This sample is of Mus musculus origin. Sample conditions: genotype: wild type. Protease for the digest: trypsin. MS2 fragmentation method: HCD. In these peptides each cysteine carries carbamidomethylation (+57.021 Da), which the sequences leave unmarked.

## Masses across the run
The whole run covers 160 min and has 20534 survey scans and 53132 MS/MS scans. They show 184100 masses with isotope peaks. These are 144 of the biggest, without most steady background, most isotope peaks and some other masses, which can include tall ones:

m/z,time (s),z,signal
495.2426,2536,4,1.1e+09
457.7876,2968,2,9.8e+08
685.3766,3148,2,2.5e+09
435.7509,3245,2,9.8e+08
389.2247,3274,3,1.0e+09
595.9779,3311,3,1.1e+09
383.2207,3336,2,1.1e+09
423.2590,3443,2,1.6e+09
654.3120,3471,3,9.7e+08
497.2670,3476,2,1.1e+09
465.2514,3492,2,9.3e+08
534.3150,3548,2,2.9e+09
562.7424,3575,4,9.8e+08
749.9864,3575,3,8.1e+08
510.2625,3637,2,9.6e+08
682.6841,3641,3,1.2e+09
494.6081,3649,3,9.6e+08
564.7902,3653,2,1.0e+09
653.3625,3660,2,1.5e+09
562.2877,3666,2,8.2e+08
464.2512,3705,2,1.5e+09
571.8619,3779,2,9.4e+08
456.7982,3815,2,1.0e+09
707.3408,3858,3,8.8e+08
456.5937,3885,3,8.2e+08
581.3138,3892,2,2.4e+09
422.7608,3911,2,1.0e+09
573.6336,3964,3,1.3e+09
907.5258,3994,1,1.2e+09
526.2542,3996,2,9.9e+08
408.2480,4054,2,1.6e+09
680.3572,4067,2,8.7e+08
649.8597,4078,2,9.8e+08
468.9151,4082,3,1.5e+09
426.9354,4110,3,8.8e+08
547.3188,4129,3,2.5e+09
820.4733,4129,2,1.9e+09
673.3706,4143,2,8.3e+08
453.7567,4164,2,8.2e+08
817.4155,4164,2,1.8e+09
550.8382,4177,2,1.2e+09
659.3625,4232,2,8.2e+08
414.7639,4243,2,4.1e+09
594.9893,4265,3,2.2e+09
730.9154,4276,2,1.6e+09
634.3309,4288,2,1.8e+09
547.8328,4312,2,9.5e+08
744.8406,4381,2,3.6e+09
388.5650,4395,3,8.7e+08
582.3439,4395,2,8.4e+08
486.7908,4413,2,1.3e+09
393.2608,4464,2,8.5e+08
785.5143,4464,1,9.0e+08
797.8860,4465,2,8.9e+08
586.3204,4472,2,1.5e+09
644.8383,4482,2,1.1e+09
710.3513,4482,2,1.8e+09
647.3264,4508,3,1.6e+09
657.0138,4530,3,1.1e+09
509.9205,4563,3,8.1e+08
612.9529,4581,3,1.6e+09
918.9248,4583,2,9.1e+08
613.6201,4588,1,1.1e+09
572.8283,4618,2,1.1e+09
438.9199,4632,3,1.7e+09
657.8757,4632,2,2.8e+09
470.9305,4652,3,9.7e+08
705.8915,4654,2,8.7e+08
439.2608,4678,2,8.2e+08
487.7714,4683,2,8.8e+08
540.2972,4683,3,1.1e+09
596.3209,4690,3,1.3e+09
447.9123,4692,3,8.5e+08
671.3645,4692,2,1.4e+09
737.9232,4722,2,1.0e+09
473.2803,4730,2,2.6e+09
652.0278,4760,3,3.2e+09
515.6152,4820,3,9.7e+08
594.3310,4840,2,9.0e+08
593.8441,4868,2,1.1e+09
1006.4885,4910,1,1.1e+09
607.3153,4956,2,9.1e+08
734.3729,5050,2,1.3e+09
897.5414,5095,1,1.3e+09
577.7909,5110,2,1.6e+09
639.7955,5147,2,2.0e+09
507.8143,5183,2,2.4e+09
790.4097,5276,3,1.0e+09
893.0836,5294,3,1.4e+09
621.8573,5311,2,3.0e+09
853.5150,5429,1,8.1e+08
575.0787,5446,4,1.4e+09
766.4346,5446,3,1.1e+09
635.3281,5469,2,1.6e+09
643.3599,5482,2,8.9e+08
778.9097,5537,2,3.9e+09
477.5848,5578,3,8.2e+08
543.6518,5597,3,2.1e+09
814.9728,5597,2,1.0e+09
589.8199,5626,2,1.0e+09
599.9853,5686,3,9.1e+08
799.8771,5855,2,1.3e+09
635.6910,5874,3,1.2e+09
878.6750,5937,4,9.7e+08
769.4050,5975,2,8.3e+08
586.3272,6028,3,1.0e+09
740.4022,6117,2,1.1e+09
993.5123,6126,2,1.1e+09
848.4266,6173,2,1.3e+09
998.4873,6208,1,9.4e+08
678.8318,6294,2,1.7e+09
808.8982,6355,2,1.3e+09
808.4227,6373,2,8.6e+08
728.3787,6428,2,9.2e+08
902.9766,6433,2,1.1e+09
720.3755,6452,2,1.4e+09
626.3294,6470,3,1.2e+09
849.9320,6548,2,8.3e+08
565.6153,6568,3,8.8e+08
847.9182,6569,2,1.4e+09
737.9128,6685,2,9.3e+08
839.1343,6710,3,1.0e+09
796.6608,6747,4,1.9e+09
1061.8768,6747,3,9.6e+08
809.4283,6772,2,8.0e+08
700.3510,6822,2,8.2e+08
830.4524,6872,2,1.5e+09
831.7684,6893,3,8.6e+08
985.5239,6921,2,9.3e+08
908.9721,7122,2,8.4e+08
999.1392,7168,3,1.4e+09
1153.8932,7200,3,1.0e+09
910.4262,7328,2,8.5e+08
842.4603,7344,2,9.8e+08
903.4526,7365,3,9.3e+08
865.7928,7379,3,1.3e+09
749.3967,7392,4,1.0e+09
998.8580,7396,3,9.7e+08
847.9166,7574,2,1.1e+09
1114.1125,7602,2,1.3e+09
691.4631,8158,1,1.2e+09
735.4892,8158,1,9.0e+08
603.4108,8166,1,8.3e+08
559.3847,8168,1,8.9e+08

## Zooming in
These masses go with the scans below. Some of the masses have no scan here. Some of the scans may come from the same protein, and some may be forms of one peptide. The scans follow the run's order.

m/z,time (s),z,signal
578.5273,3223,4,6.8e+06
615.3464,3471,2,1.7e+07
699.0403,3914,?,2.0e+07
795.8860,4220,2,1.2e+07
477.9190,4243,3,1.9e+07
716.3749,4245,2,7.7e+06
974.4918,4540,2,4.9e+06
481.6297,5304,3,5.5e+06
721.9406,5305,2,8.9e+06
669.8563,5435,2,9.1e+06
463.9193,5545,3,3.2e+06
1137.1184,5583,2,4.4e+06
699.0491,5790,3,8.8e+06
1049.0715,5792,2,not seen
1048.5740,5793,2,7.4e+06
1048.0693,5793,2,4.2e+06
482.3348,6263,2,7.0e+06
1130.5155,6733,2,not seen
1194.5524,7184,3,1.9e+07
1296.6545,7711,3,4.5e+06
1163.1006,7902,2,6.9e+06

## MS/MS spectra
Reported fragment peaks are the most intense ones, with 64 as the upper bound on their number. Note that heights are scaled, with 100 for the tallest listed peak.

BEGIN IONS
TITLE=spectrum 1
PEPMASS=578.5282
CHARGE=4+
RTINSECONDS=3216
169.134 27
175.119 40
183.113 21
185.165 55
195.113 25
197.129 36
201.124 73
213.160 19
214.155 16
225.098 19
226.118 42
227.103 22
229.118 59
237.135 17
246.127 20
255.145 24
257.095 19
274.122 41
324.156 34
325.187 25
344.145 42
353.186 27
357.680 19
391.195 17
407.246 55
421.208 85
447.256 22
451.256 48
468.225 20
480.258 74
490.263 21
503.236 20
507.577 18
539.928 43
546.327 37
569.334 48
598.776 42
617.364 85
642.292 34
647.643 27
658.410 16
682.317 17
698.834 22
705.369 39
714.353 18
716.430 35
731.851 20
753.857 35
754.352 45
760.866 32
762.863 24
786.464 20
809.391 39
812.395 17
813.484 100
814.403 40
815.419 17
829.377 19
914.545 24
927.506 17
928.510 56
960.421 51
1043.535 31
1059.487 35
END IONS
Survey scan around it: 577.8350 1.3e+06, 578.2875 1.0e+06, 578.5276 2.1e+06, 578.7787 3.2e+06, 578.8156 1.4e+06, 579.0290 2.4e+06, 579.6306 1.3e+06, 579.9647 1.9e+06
Proposed sequence: LCPPPEPPGGLCHGHPQPQVH (0.90)
Source protein: Nuclear factor NF-kappa-B p100 subunit (Nfkb2, Q9WTK5)
Identified fragments: {"y2": 255.145, "y4": 480.258, "y6": 705.369, "y6++": 353.186, "y10++": 598.776, "y14++": 760.866, "y14+++": 507.577, "y15++": 809.391, "y15+++": 539.928, "y18+++": 647.643, "b2": 274.122, "b4": 468.225, "y2-H2O": 237.135, "a2": 246.127, "int(PPE)": 324.156, "int(PQV)": 325.187, "int(PPPE)": 421.208}

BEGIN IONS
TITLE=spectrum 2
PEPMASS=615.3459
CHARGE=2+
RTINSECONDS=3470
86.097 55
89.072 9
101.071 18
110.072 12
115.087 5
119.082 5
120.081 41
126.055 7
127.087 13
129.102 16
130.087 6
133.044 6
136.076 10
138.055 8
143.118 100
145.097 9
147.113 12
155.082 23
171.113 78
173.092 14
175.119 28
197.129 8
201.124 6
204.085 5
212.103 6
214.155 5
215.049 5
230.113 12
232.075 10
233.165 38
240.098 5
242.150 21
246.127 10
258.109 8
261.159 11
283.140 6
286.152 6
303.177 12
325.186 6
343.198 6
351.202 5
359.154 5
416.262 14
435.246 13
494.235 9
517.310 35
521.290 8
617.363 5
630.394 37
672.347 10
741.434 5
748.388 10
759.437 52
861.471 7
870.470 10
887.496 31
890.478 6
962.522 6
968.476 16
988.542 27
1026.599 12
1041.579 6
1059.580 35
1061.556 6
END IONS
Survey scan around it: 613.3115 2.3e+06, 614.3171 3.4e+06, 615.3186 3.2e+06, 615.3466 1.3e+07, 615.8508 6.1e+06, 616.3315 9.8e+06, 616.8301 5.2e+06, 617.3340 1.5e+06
Proposed sequence: AVATQELTLQR (0.99)
Source protein: Activator of 90 kDa heat shock protein ATPase homolog 2 (Ahsa2, Q8N9S3)
Identified fragments: {"y1": 175.119, "y2": 303.177, "y3": 416.262, "y4": 517.310, "y5": 630.394, "y6": 759.437, "y7": 887.496, "y8": 988.542, "y9": 1059.580, "b2": 171.113, "b3": 242.150, "b4": 343.198, "y2-NH3": 286.152, "y7-NH3": 870.470, "y7-H2O++": 435.246, "y9-H2O": 1041.579, "y9-H2O++": 521.290, "b4-H2O": 325.186, "a2": 143.118, "a3": 214.155, "int(AT-CO)": 145.097, "int(AT-H2O)": 155.082, "int(AT)": 173.092, "int(TQ-H2O)": 212.103, "int(TQ)": 230.113, "int(QE-H2O)": 240.098, "int(QE)": 258.109, "int(TQE)": 359.154, "L/I immonium": 86.097, "Q immonium": 101.071}

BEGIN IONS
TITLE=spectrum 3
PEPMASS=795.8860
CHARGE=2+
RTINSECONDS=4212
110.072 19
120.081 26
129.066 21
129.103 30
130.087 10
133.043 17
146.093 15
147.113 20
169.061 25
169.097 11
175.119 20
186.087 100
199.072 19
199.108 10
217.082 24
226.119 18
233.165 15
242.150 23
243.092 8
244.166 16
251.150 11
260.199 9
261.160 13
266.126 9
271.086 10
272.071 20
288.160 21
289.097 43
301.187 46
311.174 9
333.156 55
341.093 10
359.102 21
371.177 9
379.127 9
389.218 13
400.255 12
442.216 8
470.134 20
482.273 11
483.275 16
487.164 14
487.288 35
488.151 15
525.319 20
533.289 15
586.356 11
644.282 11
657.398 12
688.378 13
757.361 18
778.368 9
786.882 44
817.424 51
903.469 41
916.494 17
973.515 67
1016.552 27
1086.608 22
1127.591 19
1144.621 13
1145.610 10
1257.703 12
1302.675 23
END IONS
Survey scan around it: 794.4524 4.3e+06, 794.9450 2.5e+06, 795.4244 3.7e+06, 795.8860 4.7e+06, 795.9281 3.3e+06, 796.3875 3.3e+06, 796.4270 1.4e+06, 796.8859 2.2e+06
Proposed sequence: QCSELGVCAVSVGPK (0.99)
Source protein: Nuclear factor NF-kappa-B p100 subunit (Nfkb2, Q9WTK5)
Identified fragments: {"y1": 147.113, "y2": 244.166, "y3": 301.187, "y4": 400.255, "y5": 487.288, "y6": 586.356, "y7": 657.398, "y8": 817.424, "y9": 916.494, "y10": 973.515, "y11": 1086.608, "y13": 1302.675, "b2": 289.097, "y1-H2O": 129.103, "y1-NH3": 130.087, "b2-H2O": 271.086, "b2-NH3": 272.071, "b3-NH3": 359.102, "b4-H2O": 487.164, "precursor-H2O++": 786.882, "C(cam) immonium": 133.043}

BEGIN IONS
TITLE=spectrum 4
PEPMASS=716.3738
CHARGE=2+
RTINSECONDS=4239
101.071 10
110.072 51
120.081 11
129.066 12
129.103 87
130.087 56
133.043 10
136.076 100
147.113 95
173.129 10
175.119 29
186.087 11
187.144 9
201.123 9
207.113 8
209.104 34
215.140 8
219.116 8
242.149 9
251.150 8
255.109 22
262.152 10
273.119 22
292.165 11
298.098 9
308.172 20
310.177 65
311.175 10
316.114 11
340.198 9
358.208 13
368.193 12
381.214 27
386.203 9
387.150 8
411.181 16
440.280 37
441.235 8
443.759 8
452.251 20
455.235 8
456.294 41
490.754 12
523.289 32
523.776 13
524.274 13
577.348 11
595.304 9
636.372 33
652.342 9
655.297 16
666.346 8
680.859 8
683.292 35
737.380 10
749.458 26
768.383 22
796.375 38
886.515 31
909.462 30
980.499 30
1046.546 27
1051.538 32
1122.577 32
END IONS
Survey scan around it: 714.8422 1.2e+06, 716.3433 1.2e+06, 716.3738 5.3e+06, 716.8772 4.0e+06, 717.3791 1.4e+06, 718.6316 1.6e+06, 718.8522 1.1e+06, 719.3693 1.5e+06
Proposed sequence: AGGSLCHILAAAYK (0.99)
Source protein: SWI/SNF complex subunit SMARCC2 (Smarcc2, Q6PDG5)
Identified fragments: {"y1": 147.113, "y2": 310.177, "y3": 381.214, "y4": 452.251, "y5": 523.289, "y6": 636.372, "y7": 749.458, "y8": 886.515, "y8++": 443.759, "y9": 1046.546, "y9++": 523.776, "y12++": 652.342, "y13++": 680.859, "b2": 129.066, "b3": 186.087, "b4": 273.119, "b5": 386.203, "b7": 683.292, "b8": 796.375, "b9": 909.462, "b9++": 455.235, "b10": 980.499, "b10++": 490.754, "b11": 1051.538, "b12": 1122.577, "y1-H2O": 129.103, "y1-NH3": 130.087, "y2-H2O": 292.165, "b4-H2O": 255.109, "b5-H2O": 368.193, "a2": 101.071, "a5": 358.208, "a7": 655.297, "a8": 768.383, "int(SL-CO)": 173.129, "int(SL)": 201.123, "int(HI)": 251.150, "int(CH)": 298.098, "int(LCH)": 411.181, "H immonium": 110.072, "C(cam) immonium": 133.043, "Y immonium": 136.076, "y9++ iso1": 524.274}

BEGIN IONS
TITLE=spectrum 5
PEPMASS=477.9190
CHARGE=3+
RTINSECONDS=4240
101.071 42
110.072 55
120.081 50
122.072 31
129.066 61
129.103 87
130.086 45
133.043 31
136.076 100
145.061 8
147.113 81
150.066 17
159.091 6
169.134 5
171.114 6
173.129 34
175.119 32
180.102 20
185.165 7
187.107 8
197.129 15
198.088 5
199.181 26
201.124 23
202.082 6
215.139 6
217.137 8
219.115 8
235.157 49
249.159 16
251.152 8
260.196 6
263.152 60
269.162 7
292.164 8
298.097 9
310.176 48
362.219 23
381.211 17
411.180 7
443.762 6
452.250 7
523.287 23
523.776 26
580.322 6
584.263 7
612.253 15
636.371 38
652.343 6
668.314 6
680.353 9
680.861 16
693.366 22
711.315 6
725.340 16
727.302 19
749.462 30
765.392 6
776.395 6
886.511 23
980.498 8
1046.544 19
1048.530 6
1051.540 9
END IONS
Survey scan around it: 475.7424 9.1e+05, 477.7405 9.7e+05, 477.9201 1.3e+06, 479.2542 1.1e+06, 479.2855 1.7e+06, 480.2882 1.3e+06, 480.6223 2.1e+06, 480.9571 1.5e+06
The same neutral mass as scan 4, in a different charge state and at about the same time. Shared peaks include scan 4's y6, y7, y8, y8++, y9, y9++, y12++ and y13++.
Proposed sequence: AGGSLCHILAAAYK (0.99)
Source protein: SWI/SNF complex subunit SMARCC2 (Smarcc2, Q6PDG5)
Identified fragments: {"y1": 147.113, "y2": 310.176, "y3": 381.211, "y4": 452.250, "y5": 523.287, "y6": 636.371, "y7": 749.462, "y8": 886.511, "y8++": 443.762, "y9": 1046.544, "y9++": 523.776, "y10++": 580.322, "y12++": 652.343, "y13++": 680.861, "b2": 129.066, "b10": 980.498, "b11": 1051.540, "y1-H2O": 129.103, "y1-NH3": 130.086, "y2-H2O": 292.164, "a2": 101.071, "int(GS)": 145.061, "int(SL-CO)": 173.129, "int(SL)": 201.124, "int(GGS)": 202.082, "int(HI)": 251.152, "int(CH)": 298.097, "int(LCH)": 411.180, "H immonium": 110.072, "C(cam) immonium": 133.043, "Y immonium": 136.076}

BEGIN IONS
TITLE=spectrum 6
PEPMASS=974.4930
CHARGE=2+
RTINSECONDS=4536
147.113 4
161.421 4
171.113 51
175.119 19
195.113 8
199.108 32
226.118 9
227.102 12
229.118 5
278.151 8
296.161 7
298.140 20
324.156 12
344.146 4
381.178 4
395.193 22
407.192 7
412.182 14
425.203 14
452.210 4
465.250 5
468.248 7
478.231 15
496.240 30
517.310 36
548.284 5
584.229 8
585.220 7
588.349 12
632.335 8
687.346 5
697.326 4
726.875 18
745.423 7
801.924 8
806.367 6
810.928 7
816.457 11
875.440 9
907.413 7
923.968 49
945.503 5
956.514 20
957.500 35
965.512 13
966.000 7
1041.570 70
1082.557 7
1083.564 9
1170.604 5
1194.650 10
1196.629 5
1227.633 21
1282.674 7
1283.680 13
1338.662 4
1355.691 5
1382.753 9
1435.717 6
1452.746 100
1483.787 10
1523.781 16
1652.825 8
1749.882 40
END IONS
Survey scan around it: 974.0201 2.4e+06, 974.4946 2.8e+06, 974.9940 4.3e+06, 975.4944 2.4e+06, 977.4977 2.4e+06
Proposed sequence: TPPEAPQGEPQALDTLQR (0.99)
Source protein: Nuclear factor NF-kappa-B p100 subunit (Nfkb2, Q9WTK5)
Identified fragments: {"y1": 175.119, "y4": 517.310, "y5": 632.335, "y6": 745.423, "y7": 816.457, "y9": 1041.570, "y10": 1170.604, "y11": 1227.633, "y12": 1355.691, "y13": 1452.746, "y13++": 726.875, "y14": 1523.781, "y15": 1652.825, "y16": 1749.882, "y16++": 875.440, "y17++": 923.968, "b2": 199.108, "b3": 296.161, "b4": 425.203, "b5": 496.240, "b9": 907.413, "y12-NH3": 1338.662, "y13-NH3": 1435.717, "b3-H2O": 278.151, "b4-H2O": 407.192, "b5-H2O": 478.231, "a2": 171.113, "a5": 468.248, "int(PP)": 195.113, "int(PQ)": 226.118, "int(PE)": 227.102, "int(LD)": 229.118, "int(PEA)": 298.140, "int(PPE)": 324.156, "int(PPEA)": 395.193, "int(PQGE)": 412.182}

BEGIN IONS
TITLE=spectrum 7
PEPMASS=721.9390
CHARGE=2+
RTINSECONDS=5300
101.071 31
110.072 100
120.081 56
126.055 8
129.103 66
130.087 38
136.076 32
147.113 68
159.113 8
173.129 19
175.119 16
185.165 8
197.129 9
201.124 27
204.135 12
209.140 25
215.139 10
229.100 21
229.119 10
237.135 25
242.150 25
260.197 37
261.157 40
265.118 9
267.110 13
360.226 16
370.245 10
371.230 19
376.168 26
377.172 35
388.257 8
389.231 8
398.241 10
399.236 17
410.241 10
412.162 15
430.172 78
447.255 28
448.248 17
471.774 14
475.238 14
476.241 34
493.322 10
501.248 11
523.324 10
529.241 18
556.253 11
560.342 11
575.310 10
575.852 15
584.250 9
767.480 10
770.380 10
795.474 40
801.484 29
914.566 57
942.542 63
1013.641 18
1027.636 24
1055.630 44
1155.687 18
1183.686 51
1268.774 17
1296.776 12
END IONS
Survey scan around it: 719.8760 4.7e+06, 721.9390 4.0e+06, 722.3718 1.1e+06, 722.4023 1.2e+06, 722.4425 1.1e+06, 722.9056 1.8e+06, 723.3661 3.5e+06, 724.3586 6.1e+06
Proposed sequence: IERPVTVFLQLK (0.99)
Source protein: Nuclear factor NF-kappa-B p100 subunit (Nfkb2, Q9WTK5)
Identified fragments: {"y1": 147.113, "y2": 260.197, "y3": 388.257, "b3": 399.236, "b7": 795.474, "b7++": 398.241, "b8": 942.542, "b8++": 471.774, "b9": 1055.630, "b10": 1183.686, "b11": 1296.776, "y1-H2O": 129.103, "y1-NH3": 130.087, "y3-H2O": 370.245, "y3-NH3": 371.230, "b7-H2O++": 389.231, "a2": 215.139, "a7": 767.480, "a9": 1027.636, "a10": 1155.687, "a11": 1268.774, "int(VFL)": 360.226, "Q immonium": 101.071, "F immonium": 120.081}

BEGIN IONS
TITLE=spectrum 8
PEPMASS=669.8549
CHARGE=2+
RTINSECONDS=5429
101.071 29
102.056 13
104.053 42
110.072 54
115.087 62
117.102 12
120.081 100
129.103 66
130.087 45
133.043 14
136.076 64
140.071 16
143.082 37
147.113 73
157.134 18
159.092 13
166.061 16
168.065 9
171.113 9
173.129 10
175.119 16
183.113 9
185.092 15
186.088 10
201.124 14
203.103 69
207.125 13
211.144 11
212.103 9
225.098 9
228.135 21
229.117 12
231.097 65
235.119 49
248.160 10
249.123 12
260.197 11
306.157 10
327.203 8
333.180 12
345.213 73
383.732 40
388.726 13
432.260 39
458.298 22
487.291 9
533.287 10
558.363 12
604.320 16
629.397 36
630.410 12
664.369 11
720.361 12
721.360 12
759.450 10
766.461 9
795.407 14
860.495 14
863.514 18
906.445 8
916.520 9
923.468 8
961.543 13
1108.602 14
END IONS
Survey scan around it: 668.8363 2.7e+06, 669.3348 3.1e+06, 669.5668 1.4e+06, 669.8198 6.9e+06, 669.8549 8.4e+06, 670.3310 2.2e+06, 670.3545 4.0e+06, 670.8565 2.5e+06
Proposed sequence: TEFTTGMILPTK (0.99)
Source protein: Activator of 90 kDa heat shock protein ATPase homolog 2 (Ahsa2, Q8N9S3)
Identified fragments: {"y1": 147.113, "y2": 248.160, "y3": 345.213, "y4": 458.298, "y7": 759.450, "y8": 860.495, "y9": 961.543, "y10": 1108.602, "b2": 231.097, "y1-H2O": 129.103, "y1-NH3": 130.087, "y3-H2O": 327.203, "a2": 203.103, "E immonium": 102.056, "M immonium": 104.053, "F immonium": 120.081}
Looks chimeric with: AALDCSTSHLDEFYSDPHAVAGALK (4+, m/z 669.57): b2 143.082, y2 260.197, y6 558.363, y7 629.397, y8 766.461, y9 863.514

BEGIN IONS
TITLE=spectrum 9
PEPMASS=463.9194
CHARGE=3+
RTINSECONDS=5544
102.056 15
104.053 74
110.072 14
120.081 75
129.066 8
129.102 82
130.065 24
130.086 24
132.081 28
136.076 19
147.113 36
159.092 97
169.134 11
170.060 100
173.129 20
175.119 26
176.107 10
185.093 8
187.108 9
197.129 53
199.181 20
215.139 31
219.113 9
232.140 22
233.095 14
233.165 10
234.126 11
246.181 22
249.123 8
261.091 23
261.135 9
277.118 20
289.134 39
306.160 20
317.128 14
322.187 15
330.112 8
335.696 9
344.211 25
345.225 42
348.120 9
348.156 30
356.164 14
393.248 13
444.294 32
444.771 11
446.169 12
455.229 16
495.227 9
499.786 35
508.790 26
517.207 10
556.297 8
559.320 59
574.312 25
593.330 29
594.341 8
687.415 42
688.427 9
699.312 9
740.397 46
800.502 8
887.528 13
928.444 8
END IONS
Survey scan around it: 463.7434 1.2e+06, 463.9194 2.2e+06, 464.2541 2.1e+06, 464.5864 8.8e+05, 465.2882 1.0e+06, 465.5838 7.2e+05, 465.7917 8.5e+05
Proposed sequence: ELMESIKDVIGR (0.99)
Source protein: F-actin-uncapping protein LRRC16A (Carmil1, Q6EDY6)
Identified fragments: {"y1": 175.119, "y2": 232.140, "y3": 345.225, "y4": 444.294, "y5": 559.320, "y6": 687.415, "y6++": 344.211, "y7": 800.502, "y8": 887.528, "y9++": 508.790, "y10++": 574.312, "y6-NH3++": 335.696, "y9-H2O++": 499.786, "b3-H2O": 356.164, "b8-H2O": 928.444, "a1": 102.056, "a2": 215.139, "int(MES-H2O)": 330.112, "int(MES)": 348.120, "M immonium": 104.053}

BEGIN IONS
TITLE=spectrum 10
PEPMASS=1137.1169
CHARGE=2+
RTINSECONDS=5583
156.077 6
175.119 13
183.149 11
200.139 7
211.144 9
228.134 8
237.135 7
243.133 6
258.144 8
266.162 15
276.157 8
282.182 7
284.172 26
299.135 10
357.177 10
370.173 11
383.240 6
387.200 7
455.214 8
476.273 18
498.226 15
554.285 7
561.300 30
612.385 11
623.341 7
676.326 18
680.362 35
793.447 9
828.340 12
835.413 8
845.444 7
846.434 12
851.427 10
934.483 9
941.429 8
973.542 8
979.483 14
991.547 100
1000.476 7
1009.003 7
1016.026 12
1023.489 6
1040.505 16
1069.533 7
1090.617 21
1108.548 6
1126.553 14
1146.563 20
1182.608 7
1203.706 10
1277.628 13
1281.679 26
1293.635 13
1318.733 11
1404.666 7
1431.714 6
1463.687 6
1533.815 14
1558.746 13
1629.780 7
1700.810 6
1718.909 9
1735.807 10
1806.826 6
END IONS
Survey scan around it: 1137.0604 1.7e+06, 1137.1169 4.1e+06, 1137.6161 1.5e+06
Proposed sequence: LKPSNAQSQDIVPTIGFSIEK with an M+1 precursor (0.99)
Source protein: ADP-ribosylation factor-like protein 6 (Arl6, O88848)
Identified fragments: {"y2": 276.157, "y4": 476.273, "y5": 623.341, "y6": 680.362, "y7": 793.447, "y9": 991.547, "y10": 1090.617, "y11": 1203.706, "y12": 1318.733, "y14": 1533.815, "y19++": 1016.026, "b10": 1069.533, "b11": 1182.608, "b12": 1281.679, "y2-H2O": 258.144, "y9-H2O": 973.542, "int(PSN)": 299.135, "int(QDI)": 357.177, "int(PSNA)": 370.173}

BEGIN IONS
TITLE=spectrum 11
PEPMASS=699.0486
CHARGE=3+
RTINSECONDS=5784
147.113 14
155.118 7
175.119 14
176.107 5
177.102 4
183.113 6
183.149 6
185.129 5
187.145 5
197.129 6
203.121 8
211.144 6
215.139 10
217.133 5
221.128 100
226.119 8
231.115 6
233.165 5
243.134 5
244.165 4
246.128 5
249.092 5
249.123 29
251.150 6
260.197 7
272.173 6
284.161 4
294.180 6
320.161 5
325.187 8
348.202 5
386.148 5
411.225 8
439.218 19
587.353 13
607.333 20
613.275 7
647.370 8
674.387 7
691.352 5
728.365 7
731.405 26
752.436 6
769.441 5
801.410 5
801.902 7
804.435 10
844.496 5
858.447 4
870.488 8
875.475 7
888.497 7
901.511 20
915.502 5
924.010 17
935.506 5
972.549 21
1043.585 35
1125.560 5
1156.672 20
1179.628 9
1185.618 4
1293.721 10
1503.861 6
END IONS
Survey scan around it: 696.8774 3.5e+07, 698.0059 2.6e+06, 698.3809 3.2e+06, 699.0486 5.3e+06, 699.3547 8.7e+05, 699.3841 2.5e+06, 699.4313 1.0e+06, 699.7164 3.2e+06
Proposed sequence: TFAGNTPLHLAAGLGSPTLTR (0.99)
Source protein: Nuclear factor NF-kappa-B p100 subunit (Nfkb2, Q9WTK5)
Identified fragments: {"y1": 175.119, "y5": 587.353, "y5++": 294.180, "y6": 674.387, "y7": 731.405, "y8": 844.496, "y9": 901.511, "y10": 972.549, "y11": 1043.585, "y12": 1156.672, "y13": 1293.721, "y13++": 647.370, "y15": 1503.861, "y15++": 752.436, "y18++": 888.497, "y19++": 924.010, "b2": 249.123, "b3": 320.161, "y19-NH3++": 915.502, "b2-H2O": 231.115, "a2": 221.128, "int(PL-CO)": 183.149, "int(LA)": 185.129, "int(TL-CO)": 187.145, "int(TL-H2O)": 197.129, "int(PL)": 211.144, "int(TL)": 215.139, "int(LH)": 251.150, "int(PLH)": 348.202}

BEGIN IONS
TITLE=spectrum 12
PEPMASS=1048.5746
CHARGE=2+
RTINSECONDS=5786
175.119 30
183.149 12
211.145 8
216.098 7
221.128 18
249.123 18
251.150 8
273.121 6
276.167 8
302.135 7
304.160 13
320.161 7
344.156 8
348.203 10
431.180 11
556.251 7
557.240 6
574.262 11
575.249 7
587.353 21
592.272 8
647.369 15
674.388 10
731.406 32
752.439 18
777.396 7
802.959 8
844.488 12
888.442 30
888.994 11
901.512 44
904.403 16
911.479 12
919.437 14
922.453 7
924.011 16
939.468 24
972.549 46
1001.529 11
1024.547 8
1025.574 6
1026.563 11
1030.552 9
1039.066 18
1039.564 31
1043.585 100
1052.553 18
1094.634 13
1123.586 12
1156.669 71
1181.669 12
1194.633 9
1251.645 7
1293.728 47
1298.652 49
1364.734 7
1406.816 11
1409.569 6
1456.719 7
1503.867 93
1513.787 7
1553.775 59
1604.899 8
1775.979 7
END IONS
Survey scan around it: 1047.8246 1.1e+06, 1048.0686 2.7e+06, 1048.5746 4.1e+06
Proposed sequence: TFAGNTPLHLAAGLGSPTLTR with an M+1 precursor (0.99)
Source protein: Nuclear factor NF-kappa-B p100 subunit (Nfkb2, Q9WTK5)
Identified fragments: {"y1": 175.119, "y2": 276.167, "y5": 587.353, "y6": 674.388, "y7": 731.406, "y8": 844.488, "y9": 901.512, "y10": 972.549, "y11": 1043.585, "y12": 1156.669, "y13": 1293.728, "y13++": 647.369, "y14": 1406.816, "y15": 1503.867, "y15++": 752.439, "y16": 1604.899, "y16++": 802.959, "y18": 1775.979, "y19++": 924.011, "b2": 249.123, "b3": 320.161, "b6": 592.272, "b9": 939.468, "b10": 1052.553, "b11": 1123.586, "b12": 1194.633, "b13": 1251.645, "b14": 1364.734, "y11-H2O": 1025.574, "y11-NH3": 1026.563, "b6-H2O": 574.262, "b6-NH3": 575.249, "a2": 221.128, "a9": 911.479, "precursor-H2O++": 1039.066, "precursor-NH3++": 1039.564, "int(PL-CO)": 183.149, "int(PL)": 211.145, "int(NT)": 216.098, "int(LH)": 251.150, "int(GNT)": 273.121, "int(AGNT)": 344.156, "int(PLH)": 348.203}

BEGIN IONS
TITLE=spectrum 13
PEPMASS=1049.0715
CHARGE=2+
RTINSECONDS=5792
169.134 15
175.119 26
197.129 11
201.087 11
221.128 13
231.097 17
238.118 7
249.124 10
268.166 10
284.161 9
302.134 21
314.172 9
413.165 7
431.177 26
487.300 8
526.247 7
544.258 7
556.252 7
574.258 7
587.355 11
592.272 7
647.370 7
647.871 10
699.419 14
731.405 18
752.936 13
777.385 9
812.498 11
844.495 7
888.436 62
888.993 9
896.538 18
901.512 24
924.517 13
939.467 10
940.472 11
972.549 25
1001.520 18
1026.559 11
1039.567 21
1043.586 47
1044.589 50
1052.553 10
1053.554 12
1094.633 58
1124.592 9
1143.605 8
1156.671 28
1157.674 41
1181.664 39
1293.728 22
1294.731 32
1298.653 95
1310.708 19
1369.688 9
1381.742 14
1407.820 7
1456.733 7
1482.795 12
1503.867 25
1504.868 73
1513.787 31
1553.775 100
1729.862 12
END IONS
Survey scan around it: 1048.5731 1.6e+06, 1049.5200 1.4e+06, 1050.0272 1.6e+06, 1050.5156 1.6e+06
Proposed sequence: TFAGNTPLHLAAGLGSPTLTR with an M+2 precursor (0.99)
Source protein: Nuclear factor NF-kappa-B p100 subunit (Nfkb2, Q9WTK5)
Identified fragments: {"y1": 175.119, "y5": 587.355, "y7": 731.405, "y8": 844.495, "y9": 901.512, "y10": 972.549, "y11": 1043.586, "y12": 1156.671, "y13": 1293.728, "y13++": 647.370, "y15": 1503.867, "b2": 249.124, "b6": 592.272, "b9": 939.467, "b10": 1052.553, "y11-NH3": 1026.559, "b6-H2O": 574.258, "a2": 221.128, "y13++ iso1": 647.871, "b9 iso1": 940.472, "y11 iso1": 1044.589, "b10 iso1": 1053.554, "y12 iso1": 1157.674, "y13 iso1": 1294.731, "y15 iso1": 1504.868}

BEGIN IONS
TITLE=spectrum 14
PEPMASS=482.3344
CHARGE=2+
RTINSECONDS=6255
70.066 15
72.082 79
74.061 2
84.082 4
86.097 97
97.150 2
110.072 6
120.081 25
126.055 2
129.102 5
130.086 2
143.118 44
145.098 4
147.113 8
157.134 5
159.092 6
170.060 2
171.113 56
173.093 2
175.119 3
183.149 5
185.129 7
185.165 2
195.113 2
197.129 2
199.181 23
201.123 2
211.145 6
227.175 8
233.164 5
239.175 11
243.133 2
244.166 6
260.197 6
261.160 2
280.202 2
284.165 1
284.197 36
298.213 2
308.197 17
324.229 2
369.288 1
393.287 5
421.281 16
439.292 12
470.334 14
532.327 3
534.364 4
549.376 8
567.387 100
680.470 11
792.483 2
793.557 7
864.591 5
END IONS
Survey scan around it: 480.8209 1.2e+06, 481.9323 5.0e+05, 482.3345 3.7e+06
Proposed sequence: VALLPPILK (0.99)
Source protein: F-actin-uncapping protein LRRC16A (Carmil1, Q6EDY6)
Identified fragments: {"y1": 147.113, "y2": 260.197, "y4": 470.334, "y5": 567.387, "y6": 680.470, "y7": 793.557, "y8": 864.591, "b2": 171.113, "b3": 284.197, "y1-H2O": 129.102, "y1-NH3": 130.086, "a2": 143.118, "int(AL-CO)": 157.134, "int(LP-CO)": 183.149, "int(AL)": 185.129, "int(PP)": 195.113, "int(LL-CO)": 199.181, "int(LP)": 211.145, "int(LL)": 227.175, "int(ALL)": 298.213, "int(LPP)": 308.197, "int(LLP)": 324.229, "int(LLPP)": 421.281, "P immonium": 70.066, "V immonium": 72.082, "K-NH3 immonium": 84.082, "L/I immonium": 86.097}

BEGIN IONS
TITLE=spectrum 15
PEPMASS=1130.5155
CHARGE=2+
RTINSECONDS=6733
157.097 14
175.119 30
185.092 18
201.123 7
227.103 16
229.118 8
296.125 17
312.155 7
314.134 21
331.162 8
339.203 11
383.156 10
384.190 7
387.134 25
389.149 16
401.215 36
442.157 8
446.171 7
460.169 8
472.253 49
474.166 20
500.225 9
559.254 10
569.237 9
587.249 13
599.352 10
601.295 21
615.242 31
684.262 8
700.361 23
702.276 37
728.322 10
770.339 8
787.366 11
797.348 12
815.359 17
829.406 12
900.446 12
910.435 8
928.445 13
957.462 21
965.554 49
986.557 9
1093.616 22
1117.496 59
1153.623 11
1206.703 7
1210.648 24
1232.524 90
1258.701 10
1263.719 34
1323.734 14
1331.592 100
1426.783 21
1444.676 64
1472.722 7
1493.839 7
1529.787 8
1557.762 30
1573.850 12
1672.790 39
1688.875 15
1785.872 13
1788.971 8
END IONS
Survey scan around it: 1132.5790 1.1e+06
Proposed sequence: SPECLDLLVDCGAEVEAPER with an M+1 precursor (0.99)
Source protein: Nuclear factor NF-kappa-B p100 subunit (Nfkb2, Q9WTK5)
Identified fragments: {"y1": 175.119, "y3": 401.215, "y4": 472.253, "y5": 601.295, "y6": 700.361, "y7": 829.406, "y8": 900.446, "y9": 957.462, "y10": 1117.496, "y10++": 559.254, "y11": 1232.524, "y12": 1331.592, "y13": 1444.676, "y14": 1557.762, "y15": 1672.790, "y16": 1785.872, "b2": 185.092, "b3": 314.134, "b4": 474.166, "b5": 587.249, "b6": 702.276, "b7": 815.359, "b8": 928.445, "y3-NH3": 384.190, "b3-H2O": 296.125, "b5-H2O": 569.237, "b6-H2O": 684.262, "b7-H2O": 797.348, "b8-H2O": 910.435, "a2": 157.097, "a4": 446.171, "a7": 787.366, "int(LD-CO)": 201.123, "int(PE)": 227.103, "int(LD)": 229.118, "int(PEC)": 387.134, "int(CLD)": 389.149, "int(PECLD)": 615.242}

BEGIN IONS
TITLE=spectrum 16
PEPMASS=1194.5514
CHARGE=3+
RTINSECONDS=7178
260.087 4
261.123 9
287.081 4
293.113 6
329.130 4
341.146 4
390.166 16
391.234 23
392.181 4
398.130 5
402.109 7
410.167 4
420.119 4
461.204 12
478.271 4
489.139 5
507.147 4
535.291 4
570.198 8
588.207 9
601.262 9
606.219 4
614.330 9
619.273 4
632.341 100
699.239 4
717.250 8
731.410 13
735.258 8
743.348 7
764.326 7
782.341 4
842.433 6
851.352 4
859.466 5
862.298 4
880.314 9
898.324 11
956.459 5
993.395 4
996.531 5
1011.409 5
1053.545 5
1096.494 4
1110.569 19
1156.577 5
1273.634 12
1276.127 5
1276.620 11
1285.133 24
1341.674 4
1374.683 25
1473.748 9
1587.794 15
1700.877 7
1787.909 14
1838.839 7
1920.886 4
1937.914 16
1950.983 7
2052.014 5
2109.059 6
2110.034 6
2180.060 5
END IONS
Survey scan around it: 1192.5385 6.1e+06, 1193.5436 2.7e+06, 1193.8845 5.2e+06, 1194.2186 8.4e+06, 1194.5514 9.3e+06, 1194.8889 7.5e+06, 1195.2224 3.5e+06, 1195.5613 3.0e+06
Proposed sequence: unknown

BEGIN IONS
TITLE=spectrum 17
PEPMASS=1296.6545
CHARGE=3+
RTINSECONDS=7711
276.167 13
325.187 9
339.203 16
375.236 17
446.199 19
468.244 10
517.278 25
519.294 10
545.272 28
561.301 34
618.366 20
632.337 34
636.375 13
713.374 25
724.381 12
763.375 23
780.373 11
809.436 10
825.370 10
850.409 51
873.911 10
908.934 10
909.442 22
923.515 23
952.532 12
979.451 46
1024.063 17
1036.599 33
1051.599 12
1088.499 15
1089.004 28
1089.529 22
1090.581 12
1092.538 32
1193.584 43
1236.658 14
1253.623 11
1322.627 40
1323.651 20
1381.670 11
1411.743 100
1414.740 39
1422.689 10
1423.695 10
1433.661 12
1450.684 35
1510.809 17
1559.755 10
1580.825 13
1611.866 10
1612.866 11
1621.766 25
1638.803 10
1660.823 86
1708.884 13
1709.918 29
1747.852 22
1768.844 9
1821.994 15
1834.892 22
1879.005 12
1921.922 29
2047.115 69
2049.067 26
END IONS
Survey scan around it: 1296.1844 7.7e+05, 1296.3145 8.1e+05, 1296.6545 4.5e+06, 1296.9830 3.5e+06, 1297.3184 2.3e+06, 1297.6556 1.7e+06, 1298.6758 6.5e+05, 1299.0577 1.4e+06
Proposed sequence: TLLPNLYHVGGASWAGASGLSSSPIQETLESMAGEVTR with an M+1 precursor (0.99)
Source protein: F-actin-uncapping protein LRRC16A (Carmil1, Q6EDY6)
Identified fragments: {"y2": 276.167, "y3": 375.236, "y5": 561.301, "y6": 632.337, "y7": 763.375, "y8": 850.409, "y9": 979.451, "y10": 1092.538, "y11": 1193.584, "y12": 1322.627, "y13": 1450.684, "y15": 1660.823, "y16": 1747.852, "y17": 1834.892, "y18": 1921.922, "b8": 952.532, "b9": 1051.599, "b15": 1580.825, "b17": 1708.884, "y13-NH3": 1433.661, "y17-H2O++": 908.934, "y17-NH3++": 909.442, "int(LPN)": 325.187, "int(PIQ)": 339.203, "int(PIQE)": 468.244, "int(PNLYHV)": 724.381}

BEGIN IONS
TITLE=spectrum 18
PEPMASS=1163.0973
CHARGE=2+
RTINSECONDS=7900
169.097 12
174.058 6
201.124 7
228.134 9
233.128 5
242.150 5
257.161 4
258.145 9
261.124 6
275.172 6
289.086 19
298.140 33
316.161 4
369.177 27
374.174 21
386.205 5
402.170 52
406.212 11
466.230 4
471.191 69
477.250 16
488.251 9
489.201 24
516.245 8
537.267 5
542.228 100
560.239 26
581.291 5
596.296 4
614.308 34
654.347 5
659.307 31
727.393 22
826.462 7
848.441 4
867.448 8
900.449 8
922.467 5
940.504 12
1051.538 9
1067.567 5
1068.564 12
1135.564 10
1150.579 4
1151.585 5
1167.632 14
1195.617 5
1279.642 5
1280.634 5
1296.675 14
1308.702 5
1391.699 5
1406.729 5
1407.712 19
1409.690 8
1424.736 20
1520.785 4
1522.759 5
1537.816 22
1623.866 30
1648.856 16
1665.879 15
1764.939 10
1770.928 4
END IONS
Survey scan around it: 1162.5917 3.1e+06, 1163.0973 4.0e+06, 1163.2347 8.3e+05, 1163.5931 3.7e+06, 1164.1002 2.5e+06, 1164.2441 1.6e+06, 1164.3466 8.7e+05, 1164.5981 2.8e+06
Proposed sequence: SVPAEAFPAFLQTVSLEDYLK (0.90)
Source protein: NADH dehydrogenase (ubiquinone) complex I, assembly factor 6 (Ndufaf6, A2AIL4)
Identified fragments: {"y7": 867.448, "y9": 1067.567, "y10": 1195.617, "y11": 1308.702, "y14": 1623.866, "y15": 1770.928, "b2-H2O": 169.097, "b5-H2O": 466.230, "b6-H2O": 537.267}

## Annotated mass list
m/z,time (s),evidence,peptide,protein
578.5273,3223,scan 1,LCPPPEPPGGLCHGHPQPQVH,Nfkb2
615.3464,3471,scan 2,AVATQELTLQR,Ahsa2
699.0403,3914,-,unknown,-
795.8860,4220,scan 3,QCSELGVCAVSVGPK,Nfkb2
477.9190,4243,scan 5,AGGSLCHILAAAYK,Smarcc2
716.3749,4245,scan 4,AGGSLCHILAAAYK,Smarcc2
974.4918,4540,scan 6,TPPEAPQGEPQALDTLQR,Nfkb2
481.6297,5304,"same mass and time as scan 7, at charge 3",IERPVTVFLQLK,Nfkb2
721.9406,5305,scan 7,IERPVTVFLQLK,Nfkb2
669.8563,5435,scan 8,TEFTTGMILPTK,Ahsa2
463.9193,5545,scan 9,ELMESIKDVIGR,Carmil1
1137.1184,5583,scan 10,LKPSNAQSQDIVPTIGFSIEK with an M+1 precursor,Arl6
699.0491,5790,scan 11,TFAGNTPLHLAAGLGSPTLTR,Nfkb2
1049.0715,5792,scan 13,TFAGNTPLHLAAGLGSPTLTR with an M+2 precursor,Nfkb2
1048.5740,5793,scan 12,TFAGNTPLHLAAGLGSPTLTR with an M+1 precursor,Nfkb2
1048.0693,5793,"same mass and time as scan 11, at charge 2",TFAGNTPLHLAAGLGSPTLTR,Nfkb2
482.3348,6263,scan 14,VALLPPILK,Carmil1
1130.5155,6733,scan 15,SPECLDLLVDCGAEVEAPER with an M+1 precursor,Nfkb2
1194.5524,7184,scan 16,unknown,-
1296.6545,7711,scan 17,TLLPNLYHVGGASWAGASGLSSSPIQETLESMAGEVTR with an M+1 precursor,Carmil1
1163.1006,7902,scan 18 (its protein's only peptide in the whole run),SVPAEAFPAFLQTVSLEDYLK,Ndufaf6 (rests on one peptide)

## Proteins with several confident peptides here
- Scans 1, 3, 6, 7, 11, 12, 13 and 15: 6 peptides of Nuclear factor NF-kappa-B p100 subunit (Nfkb2, Q9WTK5). These scans cover residues 113-127, 299-310, 425-442, 612-631, 665-685 and 879-899 of its 899 residues.
- Scans 2 and 8: 2 peptides of Activator of 90 kDa heat shock protein ATPase homolog 2 (Ahsa2, Q8N9S3). These scans cover residues 157-179 of its 331 residues.
- Scans 9, 14 and 17: 3 peptides of F-actin-uncapping protein LRRC16A (Carmil1, Q6EDY6). These scans cover residues 11-22, 736-773 and 1298-1306 of its 1374 residues.